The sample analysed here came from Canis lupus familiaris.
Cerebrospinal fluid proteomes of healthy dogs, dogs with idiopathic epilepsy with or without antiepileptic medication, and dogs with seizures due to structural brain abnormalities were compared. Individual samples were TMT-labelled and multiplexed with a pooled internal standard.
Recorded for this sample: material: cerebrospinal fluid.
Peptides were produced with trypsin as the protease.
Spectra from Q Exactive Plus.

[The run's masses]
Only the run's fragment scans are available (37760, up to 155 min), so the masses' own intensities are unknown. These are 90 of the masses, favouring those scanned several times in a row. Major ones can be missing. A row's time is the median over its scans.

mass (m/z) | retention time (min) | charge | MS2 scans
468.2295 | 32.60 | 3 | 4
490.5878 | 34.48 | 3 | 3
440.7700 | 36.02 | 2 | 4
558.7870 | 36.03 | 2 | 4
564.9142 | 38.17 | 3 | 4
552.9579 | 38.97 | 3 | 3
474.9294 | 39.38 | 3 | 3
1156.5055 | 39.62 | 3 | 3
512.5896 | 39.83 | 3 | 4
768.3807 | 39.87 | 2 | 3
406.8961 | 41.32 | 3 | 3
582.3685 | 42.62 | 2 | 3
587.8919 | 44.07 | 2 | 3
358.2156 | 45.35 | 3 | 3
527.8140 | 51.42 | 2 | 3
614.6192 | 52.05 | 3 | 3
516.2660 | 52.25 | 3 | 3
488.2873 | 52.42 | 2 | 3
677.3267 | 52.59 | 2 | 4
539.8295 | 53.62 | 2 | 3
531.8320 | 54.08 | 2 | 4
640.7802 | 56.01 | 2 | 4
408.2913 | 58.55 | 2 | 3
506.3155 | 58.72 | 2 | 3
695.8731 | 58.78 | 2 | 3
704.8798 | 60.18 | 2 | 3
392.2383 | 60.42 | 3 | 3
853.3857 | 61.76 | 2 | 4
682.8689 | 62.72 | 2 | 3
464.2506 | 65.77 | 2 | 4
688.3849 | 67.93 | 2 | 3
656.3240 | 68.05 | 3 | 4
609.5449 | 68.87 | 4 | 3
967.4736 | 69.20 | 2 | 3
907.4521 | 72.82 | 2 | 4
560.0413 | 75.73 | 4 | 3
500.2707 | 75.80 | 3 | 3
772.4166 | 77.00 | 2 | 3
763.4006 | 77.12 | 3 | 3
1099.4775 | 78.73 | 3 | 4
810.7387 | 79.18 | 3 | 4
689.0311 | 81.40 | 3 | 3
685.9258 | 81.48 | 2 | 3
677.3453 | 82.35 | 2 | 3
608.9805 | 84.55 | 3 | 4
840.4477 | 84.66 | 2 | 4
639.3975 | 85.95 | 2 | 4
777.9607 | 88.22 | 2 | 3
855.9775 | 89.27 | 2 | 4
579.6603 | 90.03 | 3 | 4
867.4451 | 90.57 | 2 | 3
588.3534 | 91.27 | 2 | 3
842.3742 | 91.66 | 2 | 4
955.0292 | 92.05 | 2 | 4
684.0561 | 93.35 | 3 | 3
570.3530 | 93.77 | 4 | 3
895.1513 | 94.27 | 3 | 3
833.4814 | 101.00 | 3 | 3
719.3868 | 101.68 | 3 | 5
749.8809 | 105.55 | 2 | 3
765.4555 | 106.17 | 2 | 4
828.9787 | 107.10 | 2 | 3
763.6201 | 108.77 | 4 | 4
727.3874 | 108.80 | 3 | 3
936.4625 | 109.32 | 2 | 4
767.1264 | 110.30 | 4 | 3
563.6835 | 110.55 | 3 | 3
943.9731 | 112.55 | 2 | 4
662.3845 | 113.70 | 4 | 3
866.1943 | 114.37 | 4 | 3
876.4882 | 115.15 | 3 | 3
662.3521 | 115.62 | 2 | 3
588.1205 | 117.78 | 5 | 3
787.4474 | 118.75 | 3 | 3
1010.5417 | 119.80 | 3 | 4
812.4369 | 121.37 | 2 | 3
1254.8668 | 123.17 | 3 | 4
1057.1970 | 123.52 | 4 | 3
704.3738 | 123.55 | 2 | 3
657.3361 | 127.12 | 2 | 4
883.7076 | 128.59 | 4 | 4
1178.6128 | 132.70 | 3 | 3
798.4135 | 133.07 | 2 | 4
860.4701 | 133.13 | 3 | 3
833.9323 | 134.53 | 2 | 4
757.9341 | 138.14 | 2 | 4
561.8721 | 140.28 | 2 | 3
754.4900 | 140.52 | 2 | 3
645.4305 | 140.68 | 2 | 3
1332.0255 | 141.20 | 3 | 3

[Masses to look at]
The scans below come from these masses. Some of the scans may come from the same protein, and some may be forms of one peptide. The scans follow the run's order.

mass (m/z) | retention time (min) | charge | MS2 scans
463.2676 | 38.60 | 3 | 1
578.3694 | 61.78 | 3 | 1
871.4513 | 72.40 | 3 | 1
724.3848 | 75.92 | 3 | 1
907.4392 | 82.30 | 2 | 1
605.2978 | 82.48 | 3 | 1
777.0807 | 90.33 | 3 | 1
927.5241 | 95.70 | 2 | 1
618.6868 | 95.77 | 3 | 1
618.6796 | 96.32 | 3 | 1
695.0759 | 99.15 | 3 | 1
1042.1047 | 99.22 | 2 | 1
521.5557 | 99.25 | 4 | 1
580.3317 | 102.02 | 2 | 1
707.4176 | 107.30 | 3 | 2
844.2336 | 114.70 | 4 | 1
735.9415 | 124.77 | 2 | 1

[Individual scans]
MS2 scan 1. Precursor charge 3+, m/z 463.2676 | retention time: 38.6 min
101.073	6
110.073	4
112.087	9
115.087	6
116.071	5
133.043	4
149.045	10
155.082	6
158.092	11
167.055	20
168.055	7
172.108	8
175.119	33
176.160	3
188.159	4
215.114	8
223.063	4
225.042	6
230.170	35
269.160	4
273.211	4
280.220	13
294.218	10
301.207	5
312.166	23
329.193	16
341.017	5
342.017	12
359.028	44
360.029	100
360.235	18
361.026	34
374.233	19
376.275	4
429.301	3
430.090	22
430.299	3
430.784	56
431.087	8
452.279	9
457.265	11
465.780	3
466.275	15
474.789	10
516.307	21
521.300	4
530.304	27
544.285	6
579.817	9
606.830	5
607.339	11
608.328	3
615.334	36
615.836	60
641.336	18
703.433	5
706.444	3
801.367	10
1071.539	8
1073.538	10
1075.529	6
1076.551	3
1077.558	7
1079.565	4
Best hit: (tmt)-K(tmt)C(cam)PSQPGR
Confidence: 99%
Marked peaks: imm. R-NH3 112.087, imm. C(cam) 133.043, y(1)-NH3 158.092, y(1) 175.119, y(2)-NH3 215.114, cleaved tag 230.170, b(1)^2+ 294.218, y(3)-NH3 312.166, y(3) 329.193, b(2)^2+ 374.233, parent-H2O^3+ 457.265, b(4)^2+ 466.275, b(5)-H2O^2+ 521.300, b(5)^2+ 530.304, y(5) 544.285, b(7)^2+ 607.339, y(6) 641.336, y(7) 801.367

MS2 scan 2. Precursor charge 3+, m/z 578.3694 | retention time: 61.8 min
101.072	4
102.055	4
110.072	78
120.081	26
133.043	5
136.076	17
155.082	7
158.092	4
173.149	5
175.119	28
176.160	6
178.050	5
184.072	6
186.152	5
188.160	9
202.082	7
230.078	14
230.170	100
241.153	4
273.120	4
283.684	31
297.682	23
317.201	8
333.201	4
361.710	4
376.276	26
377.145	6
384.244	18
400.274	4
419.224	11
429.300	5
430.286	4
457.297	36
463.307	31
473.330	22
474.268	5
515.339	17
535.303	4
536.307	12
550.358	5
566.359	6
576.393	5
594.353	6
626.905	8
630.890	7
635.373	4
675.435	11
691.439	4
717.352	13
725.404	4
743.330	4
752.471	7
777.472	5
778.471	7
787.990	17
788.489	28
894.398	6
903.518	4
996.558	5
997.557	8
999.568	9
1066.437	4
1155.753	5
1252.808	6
Best hit: (tmt)-PGPPPVEK(tmt)PK(tmt)
Confidence: 90%
Marked peaks: imm. E 102.055, cleaved tag 230.170, y(1) 376.276, b(2) 384.244, y(2) 473.330, y(7)^2+ 626.905, b(8)^2+ 630.890, y(8)^2+ 675.435, b(7) 903.518, y(6) 1155.753, y(7) 1252.808

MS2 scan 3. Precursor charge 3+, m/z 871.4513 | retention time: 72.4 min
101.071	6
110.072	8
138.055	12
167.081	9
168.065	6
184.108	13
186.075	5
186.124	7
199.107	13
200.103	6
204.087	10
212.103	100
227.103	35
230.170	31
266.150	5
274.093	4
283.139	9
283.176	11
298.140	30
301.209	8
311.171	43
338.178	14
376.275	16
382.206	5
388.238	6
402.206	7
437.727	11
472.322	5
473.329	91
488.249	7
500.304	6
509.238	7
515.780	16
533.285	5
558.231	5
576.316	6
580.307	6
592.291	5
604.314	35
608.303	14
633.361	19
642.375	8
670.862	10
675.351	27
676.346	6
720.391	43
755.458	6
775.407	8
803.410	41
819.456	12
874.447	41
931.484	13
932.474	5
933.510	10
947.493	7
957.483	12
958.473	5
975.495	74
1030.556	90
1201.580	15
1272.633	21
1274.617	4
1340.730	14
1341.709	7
Best hit: (tmt)-ASSEAQATPEAPNVPNVSC(cam)PK(tmt)
Confidence: 99%
Marked peaks: imm. Q 101.071, PN-CO internal 184.108, TP internal 199.107, AQ internal 200.103, PN internal 212.103, PE internal 227.103, cleaved tag 230.170, APN internal 283.139, PEA internal 298.140, b(1) 301.209, PNV internal 311.171, y(1) 376.275, APNV internal 382.206, b(2) 388.238, y(2) 473.329, PEAPN internal 509.238, y(7)^2+ 515.780, PNVSC(cam) internal 558.231, a(4) 576.316, b(4) 604.314, PEAPNV internal 608.303, y(3) 633.361, y(10)^2+ 670.862, b(5) 675.351, y(4) 720.391, b(6) 803.410, y(5) 819.456, b(7) 874.447, y(6) 933.510, b(8)-H2O 957.483, b(8)-NH3 958.473, b(8) 975.495, y(7) 1030.556, b(10) 1201.580, b(11) 1272.633, y(10) 1340.730

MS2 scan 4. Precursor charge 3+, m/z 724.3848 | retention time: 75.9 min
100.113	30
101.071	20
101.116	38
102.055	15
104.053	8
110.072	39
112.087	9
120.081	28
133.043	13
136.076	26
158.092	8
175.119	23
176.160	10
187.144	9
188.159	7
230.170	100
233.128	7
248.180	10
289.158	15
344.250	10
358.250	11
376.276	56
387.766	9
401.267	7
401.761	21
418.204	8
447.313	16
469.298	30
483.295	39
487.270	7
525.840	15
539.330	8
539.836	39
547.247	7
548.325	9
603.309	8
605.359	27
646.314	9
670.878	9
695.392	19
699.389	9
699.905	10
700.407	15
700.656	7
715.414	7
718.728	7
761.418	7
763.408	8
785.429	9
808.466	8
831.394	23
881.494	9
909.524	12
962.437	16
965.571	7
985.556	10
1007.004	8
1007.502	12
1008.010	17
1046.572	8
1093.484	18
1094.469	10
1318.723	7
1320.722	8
Best hit: (tmt)-K(tmt)GASYLMMGQVEENR
Confidence: 99%
Marked peaks: imm. Q 101.071, imm. E 102.055, imm. M 104.053, imm. R-NH3 112.087, imm. Y 136.076, y(1)-NH3 158.092, y(1) 175.119, cleaved tag 230.170, y(2) 289.158, b(3)^2+ 358.250, b(4)^2+ 401.761, y(3) 418.204, b(5)^2+ 483.295, b(6)^2+ 539.836, y(4) 547.247, b(7)^2+ 605.359, y(5) 646.314, b(8)^2+ 670.878, b(9)^2+ 699.389, b(10)^2+ 763.408, y(7) 831.394, y(8) 962.437, b(5) 965.571, y(9) 1093.484

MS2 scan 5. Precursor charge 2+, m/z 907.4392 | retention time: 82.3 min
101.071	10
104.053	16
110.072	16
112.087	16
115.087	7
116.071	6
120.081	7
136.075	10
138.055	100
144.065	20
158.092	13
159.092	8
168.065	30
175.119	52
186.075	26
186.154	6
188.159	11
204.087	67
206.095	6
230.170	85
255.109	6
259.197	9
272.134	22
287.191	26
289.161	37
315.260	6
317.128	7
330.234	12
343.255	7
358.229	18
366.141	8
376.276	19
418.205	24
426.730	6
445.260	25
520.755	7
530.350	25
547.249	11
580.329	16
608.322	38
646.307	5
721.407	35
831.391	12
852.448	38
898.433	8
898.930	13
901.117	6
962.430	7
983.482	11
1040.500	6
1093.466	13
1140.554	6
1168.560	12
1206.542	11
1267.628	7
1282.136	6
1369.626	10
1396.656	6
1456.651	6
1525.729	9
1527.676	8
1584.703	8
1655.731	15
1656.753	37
Against scan 4, this peptide measures about 357.27 Da lighter. Shared peaks include scan 4's y(1), y(2), y(3), y(4), y(5), y(7), y(8) and y(9).
Best hit: (tmt)-GASYLMMGQVEENR
Confidence: 99%
Marked peaks: imm. Q 101.071, imm. M 104.053, imm. R-NH3 112.087, imm. Y 136.075, y(1)-NH3 158.092, y(1) 175.119, cleaved tag 230.170, a(1) 259.197, y(2)-NH3 272.134, b(1) 287.191, y(2) 289.161, MGQ internal 317.128, a(2) 330.234, b(2) 358.229, y(3) 418.205, b(3) 445.260, y(4) 547.249, a(4) 580.329, b(4) 608.322, y(5) 646.307, b(5) 721.407, y(7) 831.391, b(6) 852.448, parent-H2O^2+ 898.433, parent-NH3^2+ 898.930, y(8) 962.430, b(7) 983.482, b(8) 1040.500, y(9) 1093.466, b(9) 1168.560, y(10) 1206.542, b(10) 1267.628, y(11) 1369.626, b(11) 1396.656, y(12) 1456.651, b(12) 1525.729, y(13) 1527.676

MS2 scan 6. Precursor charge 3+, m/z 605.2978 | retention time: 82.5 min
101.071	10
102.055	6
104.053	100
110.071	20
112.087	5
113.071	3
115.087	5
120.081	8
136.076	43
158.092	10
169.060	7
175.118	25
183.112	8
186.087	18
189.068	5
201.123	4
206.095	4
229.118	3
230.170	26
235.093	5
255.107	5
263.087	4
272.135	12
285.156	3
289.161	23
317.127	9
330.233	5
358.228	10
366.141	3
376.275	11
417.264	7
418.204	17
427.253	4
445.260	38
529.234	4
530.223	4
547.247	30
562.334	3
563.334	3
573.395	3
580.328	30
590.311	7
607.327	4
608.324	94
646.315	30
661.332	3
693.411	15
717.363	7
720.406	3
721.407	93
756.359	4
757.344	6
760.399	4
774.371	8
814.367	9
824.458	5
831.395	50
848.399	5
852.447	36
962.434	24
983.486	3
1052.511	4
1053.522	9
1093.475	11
Same neutral mass as scan 5, in a different charge state and at about the same time. The peaks in common include that scan's y(1), y(2), y(3), y(4), y(5), y(7), y(8) and y(9).
Best hit: (tmt)-GASYLMMGQVEENR
Confidence: 99%
Marked peaks: imm. Q 101.071, imm. E 102.055, imm. M 104.053, imm. R-NH3 112.087, imm. Y 136.076, y(1)-NH3 158.092, y(1) 175.118, GQ internal 186.087, MG internal 189.068, VE-CO internal 201.123, VE internal 229.118, cleaved tag 230.170, MM-CO internal 235.093, MM internal 263.087, y(2)-NH3 272.135, GQV internal 285.156, y(2) 289.161, MGQ internal 317.127, a(2) 330.233, b(2) 358.228, a(3) 417.264, y(3) 418.204, b(3)-H2O 427.253, b(3) 445.260, y(4)-H2O 529.234, y(4)-NH3 530.223, y(4) 547.247, a(4) 580.328, b(4)-H2O 590.311, b(4) 608.324, y(5) 646.315, a(5) 693.411, b(5) 721.407, y(6)-H2O 756.359, y(6)-NH3 757.344, y(6) 774.371, y(7)-NH3 814.367, a(6) 824.458, y(7) 831.395, b(6) 852.447, y(8) 962.434, b(7) 983.486, y(9) 1093.475

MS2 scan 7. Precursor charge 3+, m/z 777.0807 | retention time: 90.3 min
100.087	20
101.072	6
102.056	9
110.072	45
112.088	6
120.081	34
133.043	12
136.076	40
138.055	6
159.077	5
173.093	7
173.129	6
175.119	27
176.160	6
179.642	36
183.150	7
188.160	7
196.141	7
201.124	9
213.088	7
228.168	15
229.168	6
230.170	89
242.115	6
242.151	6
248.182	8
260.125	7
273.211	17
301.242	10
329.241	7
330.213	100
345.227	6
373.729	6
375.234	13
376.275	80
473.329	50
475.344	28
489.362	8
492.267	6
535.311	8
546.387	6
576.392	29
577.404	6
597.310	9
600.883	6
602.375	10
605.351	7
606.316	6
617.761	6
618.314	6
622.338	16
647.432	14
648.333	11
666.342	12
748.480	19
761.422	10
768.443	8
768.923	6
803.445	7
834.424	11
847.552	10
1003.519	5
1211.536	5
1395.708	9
Best hit: TGTLQSNFC(cam)SSSLVVTATVK(tmt)
Confidence: 90%
Marked peaks: imm. Q 101.072, imm. F 120.081, imm. C(cam) 133.043, b(2) 159.077, cleaved tag 230.170, b(3)-H2O 242.115, b(3) 260.125, y(1) 376.275, y(2) 475.344, y(3) 576.392, y(4) 647.432, y(5) 748.480, y(6) 847.552

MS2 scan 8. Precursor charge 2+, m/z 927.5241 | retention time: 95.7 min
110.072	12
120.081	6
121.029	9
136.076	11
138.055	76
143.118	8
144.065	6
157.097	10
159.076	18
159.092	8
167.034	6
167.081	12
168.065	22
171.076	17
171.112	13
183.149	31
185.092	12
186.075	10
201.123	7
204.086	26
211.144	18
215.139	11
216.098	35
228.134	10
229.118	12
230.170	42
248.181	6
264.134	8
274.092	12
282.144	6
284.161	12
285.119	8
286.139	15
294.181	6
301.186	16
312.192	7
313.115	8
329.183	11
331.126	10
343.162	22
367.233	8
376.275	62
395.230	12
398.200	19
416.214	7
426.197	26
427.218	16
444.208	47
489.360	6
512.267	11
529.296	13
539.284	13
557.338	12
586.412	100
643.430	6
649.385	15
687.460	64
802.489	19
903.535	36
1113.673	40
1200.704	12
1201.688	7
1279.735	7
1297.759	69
Best hit: TGGLDLPSPITDTPLK(tmt)
Confidence: 99%
Marked peaks: GL-CO internal 143.118, PS-CO internal 157.097, b(2) 159.076, PS-H2O internal 167.081, GL internal 171.112, LP-CO internal 183.149, PS internal 185.092, LD-CO internal 201.123, LP internal 211.144, IT internal 215.139, b(3) 216.098, GGL internal 228.134, LD internal 229.118, cleaved tag 230.170, PSP-H2O internal 264.134, PSP internal 282.144, GLD internal 286.139, PIT-H2O internal 294.181, a(4) 301.186, PIT internal 312.192, b(4) 329.183, GGLD internal 343.162, y(1) 376.275, LPSP internal 395.230, a(5) 416.214, b(5)-H2O 426.197, PITD internal 427.218, b(5) 444.208, y(2) 489.360, b(6)-H2O 539.284, y(8)^2+ 557.338, y(3) 586.412, y(10)^2+ 649.385, y(4) 687.460, y(5) 802.489, y(6) 903.535, y(8) 1113.673, y(9) 1200.704, y(10)-H2O 1279.735, y(10) 1297.759

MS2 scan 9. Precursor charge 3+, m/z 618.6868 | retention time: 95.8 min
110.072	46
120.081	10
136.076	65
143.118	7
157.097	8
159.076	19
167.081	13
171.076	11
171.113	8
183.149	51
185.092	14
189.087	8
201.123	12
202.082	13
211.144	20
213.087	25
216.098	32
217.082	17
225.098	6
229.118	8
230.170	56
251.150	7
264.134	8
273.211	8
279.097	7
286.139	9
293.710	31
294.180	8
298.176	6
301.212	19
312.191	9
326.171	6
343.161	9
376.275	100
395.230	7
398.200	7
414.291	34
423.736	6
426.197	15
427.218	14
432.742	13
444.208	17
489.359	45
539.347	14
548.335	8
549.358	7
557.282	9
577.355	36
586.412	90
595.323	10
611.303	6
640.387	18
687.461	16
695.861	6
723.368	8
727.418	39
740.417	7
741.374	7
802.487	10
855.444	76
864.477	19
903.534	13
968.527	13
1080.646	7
The same neutral mass as scan 8, in a different charge state and at about the same time. The peaks in common include that scan's b(3), b(5), y(1), y(2), y(3), y(4), y(5) and y(6).
Best hit: TGGLDLPSPITDTPLK(tmt)
Confidence: 99%
Marked peaks: b(2) 159.076, b(3) 216.098, cleaved tag 230.170, GLD internal 286.139, y(3)^2+ 293.710, PIT-H2O internal 294.180, LPS internal 298.176, PIT internal 312.191, DLP internal 326.171, GGLD internal 343.161, y(1) 376.275, LPSP internal 395.230, b(5)-H2O 426.197, PITD internal 427.218, b(5) 444.208, y(2) 489.359, y(8)-H2O^2+ 548.335, y(3) 586.412, PSPITD internal 611.303, y(4) 687.461, b(8)-H2O 723.368, b(8) 741.374, y(5) 802.487, y(6) 903.534

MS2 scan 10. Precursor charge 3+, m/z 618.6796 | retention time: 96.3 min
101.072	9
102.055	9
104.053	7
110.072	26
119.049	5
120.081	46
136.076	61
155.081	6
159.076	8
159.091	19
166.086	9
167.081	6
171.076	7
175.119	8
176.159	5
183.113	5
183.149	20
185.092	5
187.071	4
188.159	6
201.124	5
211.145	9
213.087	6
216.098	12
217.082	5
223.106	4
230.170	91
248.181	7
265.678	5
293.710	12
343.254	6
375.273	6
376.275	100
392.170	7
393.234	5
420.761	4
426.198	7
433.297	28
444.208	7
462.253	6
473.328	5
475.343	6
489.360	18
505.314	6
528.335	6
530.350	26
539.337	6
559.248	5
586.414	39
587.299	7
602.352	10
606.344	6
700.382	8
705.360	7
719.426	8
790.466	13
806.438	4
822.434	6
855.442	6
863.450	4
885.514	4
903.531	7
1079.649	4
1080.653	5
Same neutral mass as scan 8, in a different charge state. The peaks in common include that scan's b(2), b(3), b(5), y(1), y(2), y(3) and y(6).
Best hit: TGGLDLPSPITDTPLK(tmt)
Confidence: 70%
Marked peaks: b(2) 159.076, b(3) 216.098, cleaved tag 230.170, y(3)^2+ 293.710, y(1) 376.275, y(5)-NH3^2+ 393.234, b(5)-H2O 426.198, b(5) 444.208, y(2) 489.360, y(3) 586.414, y(6) 903.531

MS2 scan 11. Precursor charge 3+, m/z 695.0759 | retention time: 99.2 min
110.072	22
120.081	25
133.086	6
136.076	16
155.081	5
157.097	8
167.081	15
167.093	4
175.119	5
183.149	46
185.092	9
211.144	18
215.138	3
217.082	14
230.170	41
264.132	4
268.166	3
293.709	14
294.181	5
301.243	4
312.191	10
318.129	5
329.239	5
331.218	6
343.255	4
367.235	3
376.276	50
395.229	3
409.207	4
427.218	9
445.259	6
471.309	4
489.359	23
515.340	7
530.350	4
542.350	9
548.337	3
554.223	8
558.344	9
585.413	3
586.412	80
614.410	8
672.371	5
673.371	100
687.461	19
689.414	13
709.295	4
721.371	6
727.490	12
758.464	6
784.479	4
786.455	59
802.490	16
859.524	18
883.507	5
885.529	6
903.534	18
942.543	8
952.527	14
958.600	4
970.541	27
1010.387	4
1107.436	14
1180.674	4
Against scan 9, the neutral mass is about 229.17 Da heavier. The peaks in common include scan 9's y(1), y(2), y(3), y(3)^2+, y(4), y(5) and y(6). Moved by the same mass: that scan's b(3) to 445.259, b(5) to 673.371, b(8) to 970.541.
Best hit: (tmt)-TGGLDLPSPITDTPLK(tmt)
Confidence: 99%
Marked peaks: PS-CO internal 157.097, PS-H2O internal 167.081, LP-CO internal 183.149, PS internal 185.092, LP internal 211.144, IT internal 215.138, TD internal 217.082, cleaved tag 230.170, y(3)^2+ 293.709, PIT-H2O internal 294.181, PIT internal 312.191, TDT internal 318.129, b(1) 331.218, y(1) 376.276, LPSP internal 395.229, PITD internal 427.218, b(3) 445.259, y(2) 489.359, a(4) 530.350, y(8)-H2O^2+ 548.337, b(4) 558.344, y(3) 586.412, b(5) 673.371, y(4) 687.461, a(6) 758.464, y(5)-H2O 784.479, b(6) 786.455, y(5) 802.490, b(7) 883.507, y(6)-H2O 885.529, y(6) 903.534, a(8) 942.543, b(8)-H2O 952.527, b(8) 970.541, b(10) 1180.674

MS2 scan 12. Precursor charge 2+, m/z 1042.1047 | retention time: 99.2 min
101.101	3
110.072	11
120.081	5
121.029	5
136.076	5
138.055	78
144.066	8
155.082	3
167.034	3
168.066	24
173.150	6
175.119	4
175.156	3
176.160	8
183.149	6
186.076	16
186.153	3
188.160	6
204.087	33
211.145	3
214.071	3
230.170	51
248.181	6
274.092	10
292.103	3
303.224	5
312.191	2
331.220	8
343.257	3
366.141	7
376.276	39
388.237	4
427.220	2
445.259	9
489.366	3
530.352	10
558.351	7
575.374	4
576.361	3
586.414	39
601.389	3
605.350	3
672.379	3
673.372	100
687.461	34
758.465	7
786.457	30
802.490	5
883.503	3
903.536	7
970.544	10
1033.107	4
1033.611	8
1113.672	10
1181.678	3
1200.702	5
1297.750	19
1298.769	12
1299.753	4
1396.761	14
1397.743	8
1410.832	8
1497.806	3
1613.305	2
The same neutral mass as scan 11, in a different charge state and at about the same time. The peaks in common include that scan's b(7), b(8), y(1), y(2), y(3), y(4), y(5) and y(6).
Best hit: (tmt)-TGGLDLPSPITDTPLK(tmt)
Confidence: 99%
Marked peaks: LP-CO internal 183.149, LP internal 211.145, cleaved tag 230.170, a(1) 303.224, PIT internal 312.191, b(1) 331.220, y(1) 376.276, b(2) 388.237, PITD internal 427.220, b(3) 445.259, y(2) 489.366, a(4) 530.352, b(4) 558.351, y(3) 586.414, b(5) 673.372, y(4) 687.461, a(6) 758.465, b(6) 786.457, y(5) 802.490, b(7) 883.503, y(6) 903.536, b(8) 970.544, parent-H2O^2+ 1033.107, parent-NH3^2+ 1033.611, y(8) 1113.672, y(9) 1200.702, y(10) 1297.750, b(12) 1396.761, y(11) 1410.832, b(13) 1497.806

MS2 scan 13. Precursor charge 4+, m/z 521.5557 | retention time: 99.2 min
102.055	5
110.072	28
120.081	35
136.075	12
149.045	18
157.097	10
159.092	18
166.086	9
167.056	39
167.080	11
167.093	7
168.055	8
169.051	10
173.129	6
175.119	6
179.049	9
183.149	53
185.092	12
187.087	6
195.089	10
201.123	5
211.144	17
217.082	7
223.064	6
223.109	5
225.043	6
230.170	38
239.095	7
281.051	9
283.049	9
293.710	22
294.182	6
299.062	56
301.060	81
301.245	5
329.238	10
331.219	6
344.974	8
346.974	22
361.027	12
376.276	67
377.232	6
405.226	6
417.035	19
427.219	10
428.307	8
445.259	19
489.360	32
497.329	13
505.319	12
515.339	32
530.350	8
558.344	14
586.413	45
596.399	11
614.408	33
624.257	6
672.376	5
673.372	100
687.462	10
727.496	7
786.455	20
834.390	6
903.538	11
Same neutral mass as scan 12, at another charge and at about the same time. The peaks in common include that scan's b(4), b(5), b(6), y(1), y(2), y(3), y(4) and y(6).
Best hit: (tmt)-TGGLDLPSPITDTPLK(tmt)
Confidence: 99%
Marked peaks: cleaved tag 230.170, y(3)^2+ 293.710, b(1) 331.219, y(1) 376.276, PITD internal 427.219, b(3) 445.259, y(2) 489.360, a(4) 530.350, b(4) 558.344, y(3) 586.413, b(5) 673.372, y(4) 687.462, b(6) 786.455, y(6) 903.538

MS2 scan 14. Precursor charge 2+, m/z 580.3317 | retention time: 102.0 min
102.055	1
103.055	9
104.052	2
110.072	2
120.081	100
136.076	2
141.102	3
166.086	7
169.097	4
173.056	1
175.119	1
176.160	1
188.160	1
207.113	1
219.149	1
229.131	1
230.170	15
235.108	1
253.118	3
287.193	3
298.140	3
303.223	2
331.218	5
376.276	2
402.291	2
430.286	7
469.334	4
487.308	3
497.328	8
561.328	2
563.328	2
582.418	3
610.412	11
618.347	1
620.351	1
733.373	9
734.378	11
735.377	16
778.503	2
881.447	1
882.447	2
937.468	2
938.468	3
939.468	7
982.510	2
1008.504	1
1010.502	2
Best hit: (tmt)-GPILPAESF
Confidence: 99%
Marked peaks: imm. E 102.055, imm. F 120.081, PA-CO internal 141.102, y(1) 166.086, PA internal 169.097, cleaved tag 230.170, y(2)-H2O 235.108, y(2) 253.118, b(1) 287.193, PAE internal 298.140, a(3) 469.334, b(3) 497.328, a(4) 582.418, b(4) 610.412, b(6) 778.503

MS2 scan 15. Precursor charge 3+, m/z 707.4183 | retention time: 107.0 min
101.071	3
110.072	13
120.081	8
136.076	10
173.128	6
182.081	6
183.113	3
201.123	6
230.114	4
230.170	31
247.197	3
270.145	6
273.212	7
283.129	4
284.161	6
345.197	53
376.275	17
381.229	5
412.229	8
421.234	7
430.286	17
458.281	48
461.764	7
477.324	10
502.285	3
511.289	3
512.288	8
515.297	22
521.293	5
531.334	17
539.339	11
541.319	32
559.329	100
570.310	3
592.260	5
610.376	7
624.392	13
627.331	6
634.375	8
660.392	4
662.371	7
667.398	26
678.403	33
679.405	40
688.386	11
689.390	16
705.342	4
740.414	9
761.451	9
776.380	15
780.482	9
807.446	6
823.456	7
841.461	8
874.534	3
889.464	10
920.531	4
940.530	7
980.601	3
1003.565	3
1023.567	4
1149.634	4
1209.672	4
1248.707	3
Best hit: (tmt)-GPGEGLTVTVSLIGAYK(tmt)
Confidence: 99%
Marked peaks: imm. Y 136.076, cleaved tag 230.170, y(1) 376.275, y(8)-H2O^2+ 531.334, y(2) 539.339, b(4) 570.310, y(3) 610.376, b(5) 627.331, y(4) 667.398, b(6) 740.414, y(5) 780.482, b(7)-H2O 823.456, b(7) 841.461, b(8) 940.530, y(7) 980.601, b(9)-H2O 1023.567, b(11)-H2O 1209.672
Probable co-eluting peptide: (tmt)-LFETSITQVIHFTK(tmt), 3+, precursor 708.08. Ions: y(2) 477.324, y(3) 624.392, y(4) 761.451, b(5) 807.446, y(5) 874.534, b(6) 920.531, b(8) 1149.634, b(9) 1248.707

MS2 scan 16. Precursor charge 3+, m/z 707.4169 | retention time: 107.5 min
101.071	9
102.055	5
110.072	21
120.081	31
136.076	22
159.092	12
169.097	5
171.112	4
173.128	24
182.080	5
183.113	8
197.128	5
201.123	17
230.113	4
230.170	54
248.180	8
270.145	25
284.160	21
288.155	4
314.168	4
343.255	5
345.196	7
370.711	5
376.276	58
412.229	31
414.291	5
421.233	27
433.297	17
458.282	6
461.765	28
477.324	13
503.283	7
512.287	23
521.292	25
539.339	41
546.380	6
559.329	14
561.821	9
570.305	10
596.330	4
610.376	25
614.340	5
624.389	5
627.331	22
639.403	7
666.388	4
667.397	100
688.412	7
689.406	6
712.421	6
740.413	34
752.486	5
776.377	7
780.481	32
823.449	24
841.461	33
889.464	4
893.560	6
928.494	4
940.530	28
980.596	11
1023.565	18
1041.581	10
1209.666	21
The same precursor as scan 15. Recurring here: scan 15's b(7), b(8), y(1), y(2), y(3), y(4), y(5) and y(7).
Best hit: (tmt)-GPGEGLTVTVSLIGAYK(tmt)
Confidence: 99%
Marked peaks: imm. E 102.055, imm. Y 136.076, GL internal 171.112, TV-CO internal 173.128, TV-H2O internal 183.113, TV internal 201.123, cleaved tag 230.170, TVS-H2O internal 270.145, TVS internal 288.155, y(1) 376.276, y(2) 539.339, b(4) 570.305, y(3) 610.376, b(5) 627.331, y(4) 667.397, a(6) 712.421, b(6) 740.413, y(5) 780.481, b(7)-H2O 823.449, b(7) 841.461, y(6) 893.560, b(8) 940.530, y(7) 980.596, b(9)-H2O 1023.565, b(9) 1041.581, b(11)-H2O 1209.666

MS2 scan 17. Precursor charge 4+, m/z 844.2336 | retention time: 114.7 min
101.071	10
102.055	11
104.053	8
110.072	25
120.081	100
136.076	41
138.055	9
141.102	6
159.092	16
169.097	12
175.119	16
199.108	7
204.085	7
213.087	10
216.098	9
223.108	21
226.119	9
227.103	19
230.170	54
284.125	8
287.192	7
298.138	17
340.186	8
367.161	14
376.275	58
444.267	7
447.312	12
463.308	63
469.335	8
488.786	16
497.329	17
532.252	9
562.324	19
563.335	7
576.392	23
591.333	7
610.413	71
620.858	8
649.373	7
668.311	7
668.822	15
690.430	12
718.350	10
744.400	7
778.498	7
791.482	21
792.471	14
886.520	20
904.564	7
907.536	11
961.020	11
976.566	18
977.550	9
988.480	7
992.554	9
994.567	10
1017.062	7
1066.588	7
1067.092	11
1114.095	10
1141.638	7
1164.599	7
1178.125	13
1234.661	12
Best hit: (tmt)-GPILPAESFVVLYRPN(deam)QDQILTNLSK(tmt) selected as M+2
Confidence: 85%
Marked peaks: imm. Q 101.071, imm. E 102.055, imm. F 120.081, imm. Y 136.076, PA-CO internal 141.102, PA internal 169.097, PN(deam) internal 213.087, TN internal 216.098, cleaved tag 230.170, b(1) 287.192, PAE internal 298.138, y(1) 376.275, y(6)-NH3^2+ 444.267, y(2) 463.308, a(3) 469.335, b(3) 497.329, YRPN(deam) internal 532.252, y(3) 576.392, b(4) 610.413, y(4) 690.430, b(6) 778.498, y(5) 791.482, b(14)^2+ 886.520, y(6) 904.564, b(7) 907.536, b(8)-H2O 976.566, b(16)^2+ 992.554, b(8) 994.567, y(15)^2+ 1017.062, y(16)^2+ 1066.588, y(16)^2+ isotope 1067.092, b(18)^2+ 1114.095, b(9) 1141.638, b(19)^2+ 1178.125, b(20)^2+ 1234.661

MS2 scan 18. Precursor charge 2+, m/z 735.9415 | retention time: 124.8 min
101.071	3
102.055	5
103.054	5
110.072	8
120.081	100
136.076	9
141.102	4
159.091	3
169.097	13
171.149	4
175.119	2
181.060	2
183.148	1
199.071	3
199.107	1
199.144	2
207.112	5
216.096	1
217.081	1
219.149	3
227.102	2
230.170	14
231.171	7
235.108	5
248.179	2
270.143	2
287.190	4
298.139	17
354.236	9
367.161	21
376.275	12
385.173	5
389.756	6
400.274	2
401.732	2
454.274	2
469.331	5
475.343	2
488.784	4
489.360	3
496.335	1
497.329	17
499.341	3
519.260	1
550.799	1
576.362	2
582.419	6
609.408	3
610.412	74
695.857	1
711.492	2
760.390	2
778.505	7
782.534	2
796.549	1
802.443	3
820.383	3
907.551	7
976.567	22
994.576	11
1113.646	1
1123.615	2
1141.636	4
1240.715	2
Against scan 14, the neutral mass is about 311.22 Da heavier. Recurring here: scan 14's b(1), b(3), b(4) and b(6).
Best hit: (tmt)-GPILPAESFVVL
Confidence: 99%
Marked peaks: imm. E 102.055, imm. F 120.081, PA-CO internal 141.102, PA internal 169.097, VV-CO internal 171.149, ES-H2O internal 199.071, VV internal 199.144, SF-CO internal 207.112, ES internal 217.081, cleaved tag 230.170, y(2) 231.171, SF internal 235.108, b(1) 287.190, PAE internal 298.139, PAES internal 385.173, a(3) 469.331, b(3) 497.329, a(4) 582.419, b(4) 610.412, b(6) 778.505, b(7) 907.551, b(8)-H2O 976.567, b(8) 994.576, a(9) 1113.646, b(9) 1141.636, b(10) 1240.715

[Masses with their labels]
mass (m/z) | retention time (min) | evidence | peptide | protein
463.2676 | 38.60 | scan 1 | (tmt)-K(tmt)C(cam)PSQPGR | PCOLCE
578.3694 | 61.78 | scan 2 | (tmt)-PGPPPVEK(tmt)PK(tmt) | PCOLCE
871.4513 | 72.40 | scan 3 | (tmt)-ASSEAQATPEAPNVPNVSC(cam)PK(tmt) | PCOLCE
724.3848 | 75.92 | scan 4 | (tmt)-K(tmt)GASYLMMGQVEENR | PCOLCE
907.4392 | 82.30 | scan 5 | (tmt)-GASYLMMGQVEENR | PCOLCE
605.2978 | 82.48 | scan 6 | (tmt)-GASYLMMGQVEENR | PCOLCE
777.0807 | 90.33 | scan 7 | TGTLQSNFC(cam)SSSLVVTATVK(tmt) | PCOLCE
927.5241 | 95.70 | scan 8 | TGGLDLPSPITDTPLK(tmt) | PCOLCE
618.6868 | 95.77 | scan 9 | TGGLDLPSPITDTPLK(tmt) | PCOLCE
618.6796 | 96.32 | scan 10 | TGGLDLPSPITDTPLK(tmt) (uncertain) | PCOLCE, if the peptide is right
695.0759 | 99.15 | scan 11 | (tmt)-TGGLDLPSPITDTPLK(tmt) | PCOLCE
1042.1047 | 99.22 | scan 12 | (tmt)-TGGLDLPSPITDTPLK(tmt) | PCOLCE
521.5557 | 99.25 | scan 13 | (tmt)-TGGLDLPSPITDTPLK(tmt) | PCOLCE
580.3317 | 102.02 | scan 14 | (tmt)-GPILPAESF | PCOLCE
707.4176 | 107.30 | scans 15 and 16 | (tmt)-GPGEGLTVTVSLIGAYK(tmt) | PCOLCE
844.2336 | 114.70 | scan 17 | (tmt)-GPILPAESFVVLYRPN(deam)QDQILTNLSK(tmt) selected as M+2 | PCOLCE
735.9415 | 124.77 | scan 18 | (tmt)-GPILPAESFVVL | PCOLCE

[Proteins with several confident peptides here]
- Scans 1, 2, 3, 4, 5, 6, 7, 8, 9, 11, 12, 13, 14, 15, 16, 17 and 18: 11 peptides of Procollagen C-endopeptidase enhancer (PCOLCE, A0A8C0SJ81). These scans cover residues 299-329, 334-353, 358-390, 403-443 and 445-452 of its 458 residues. Scan 10 may belong here too.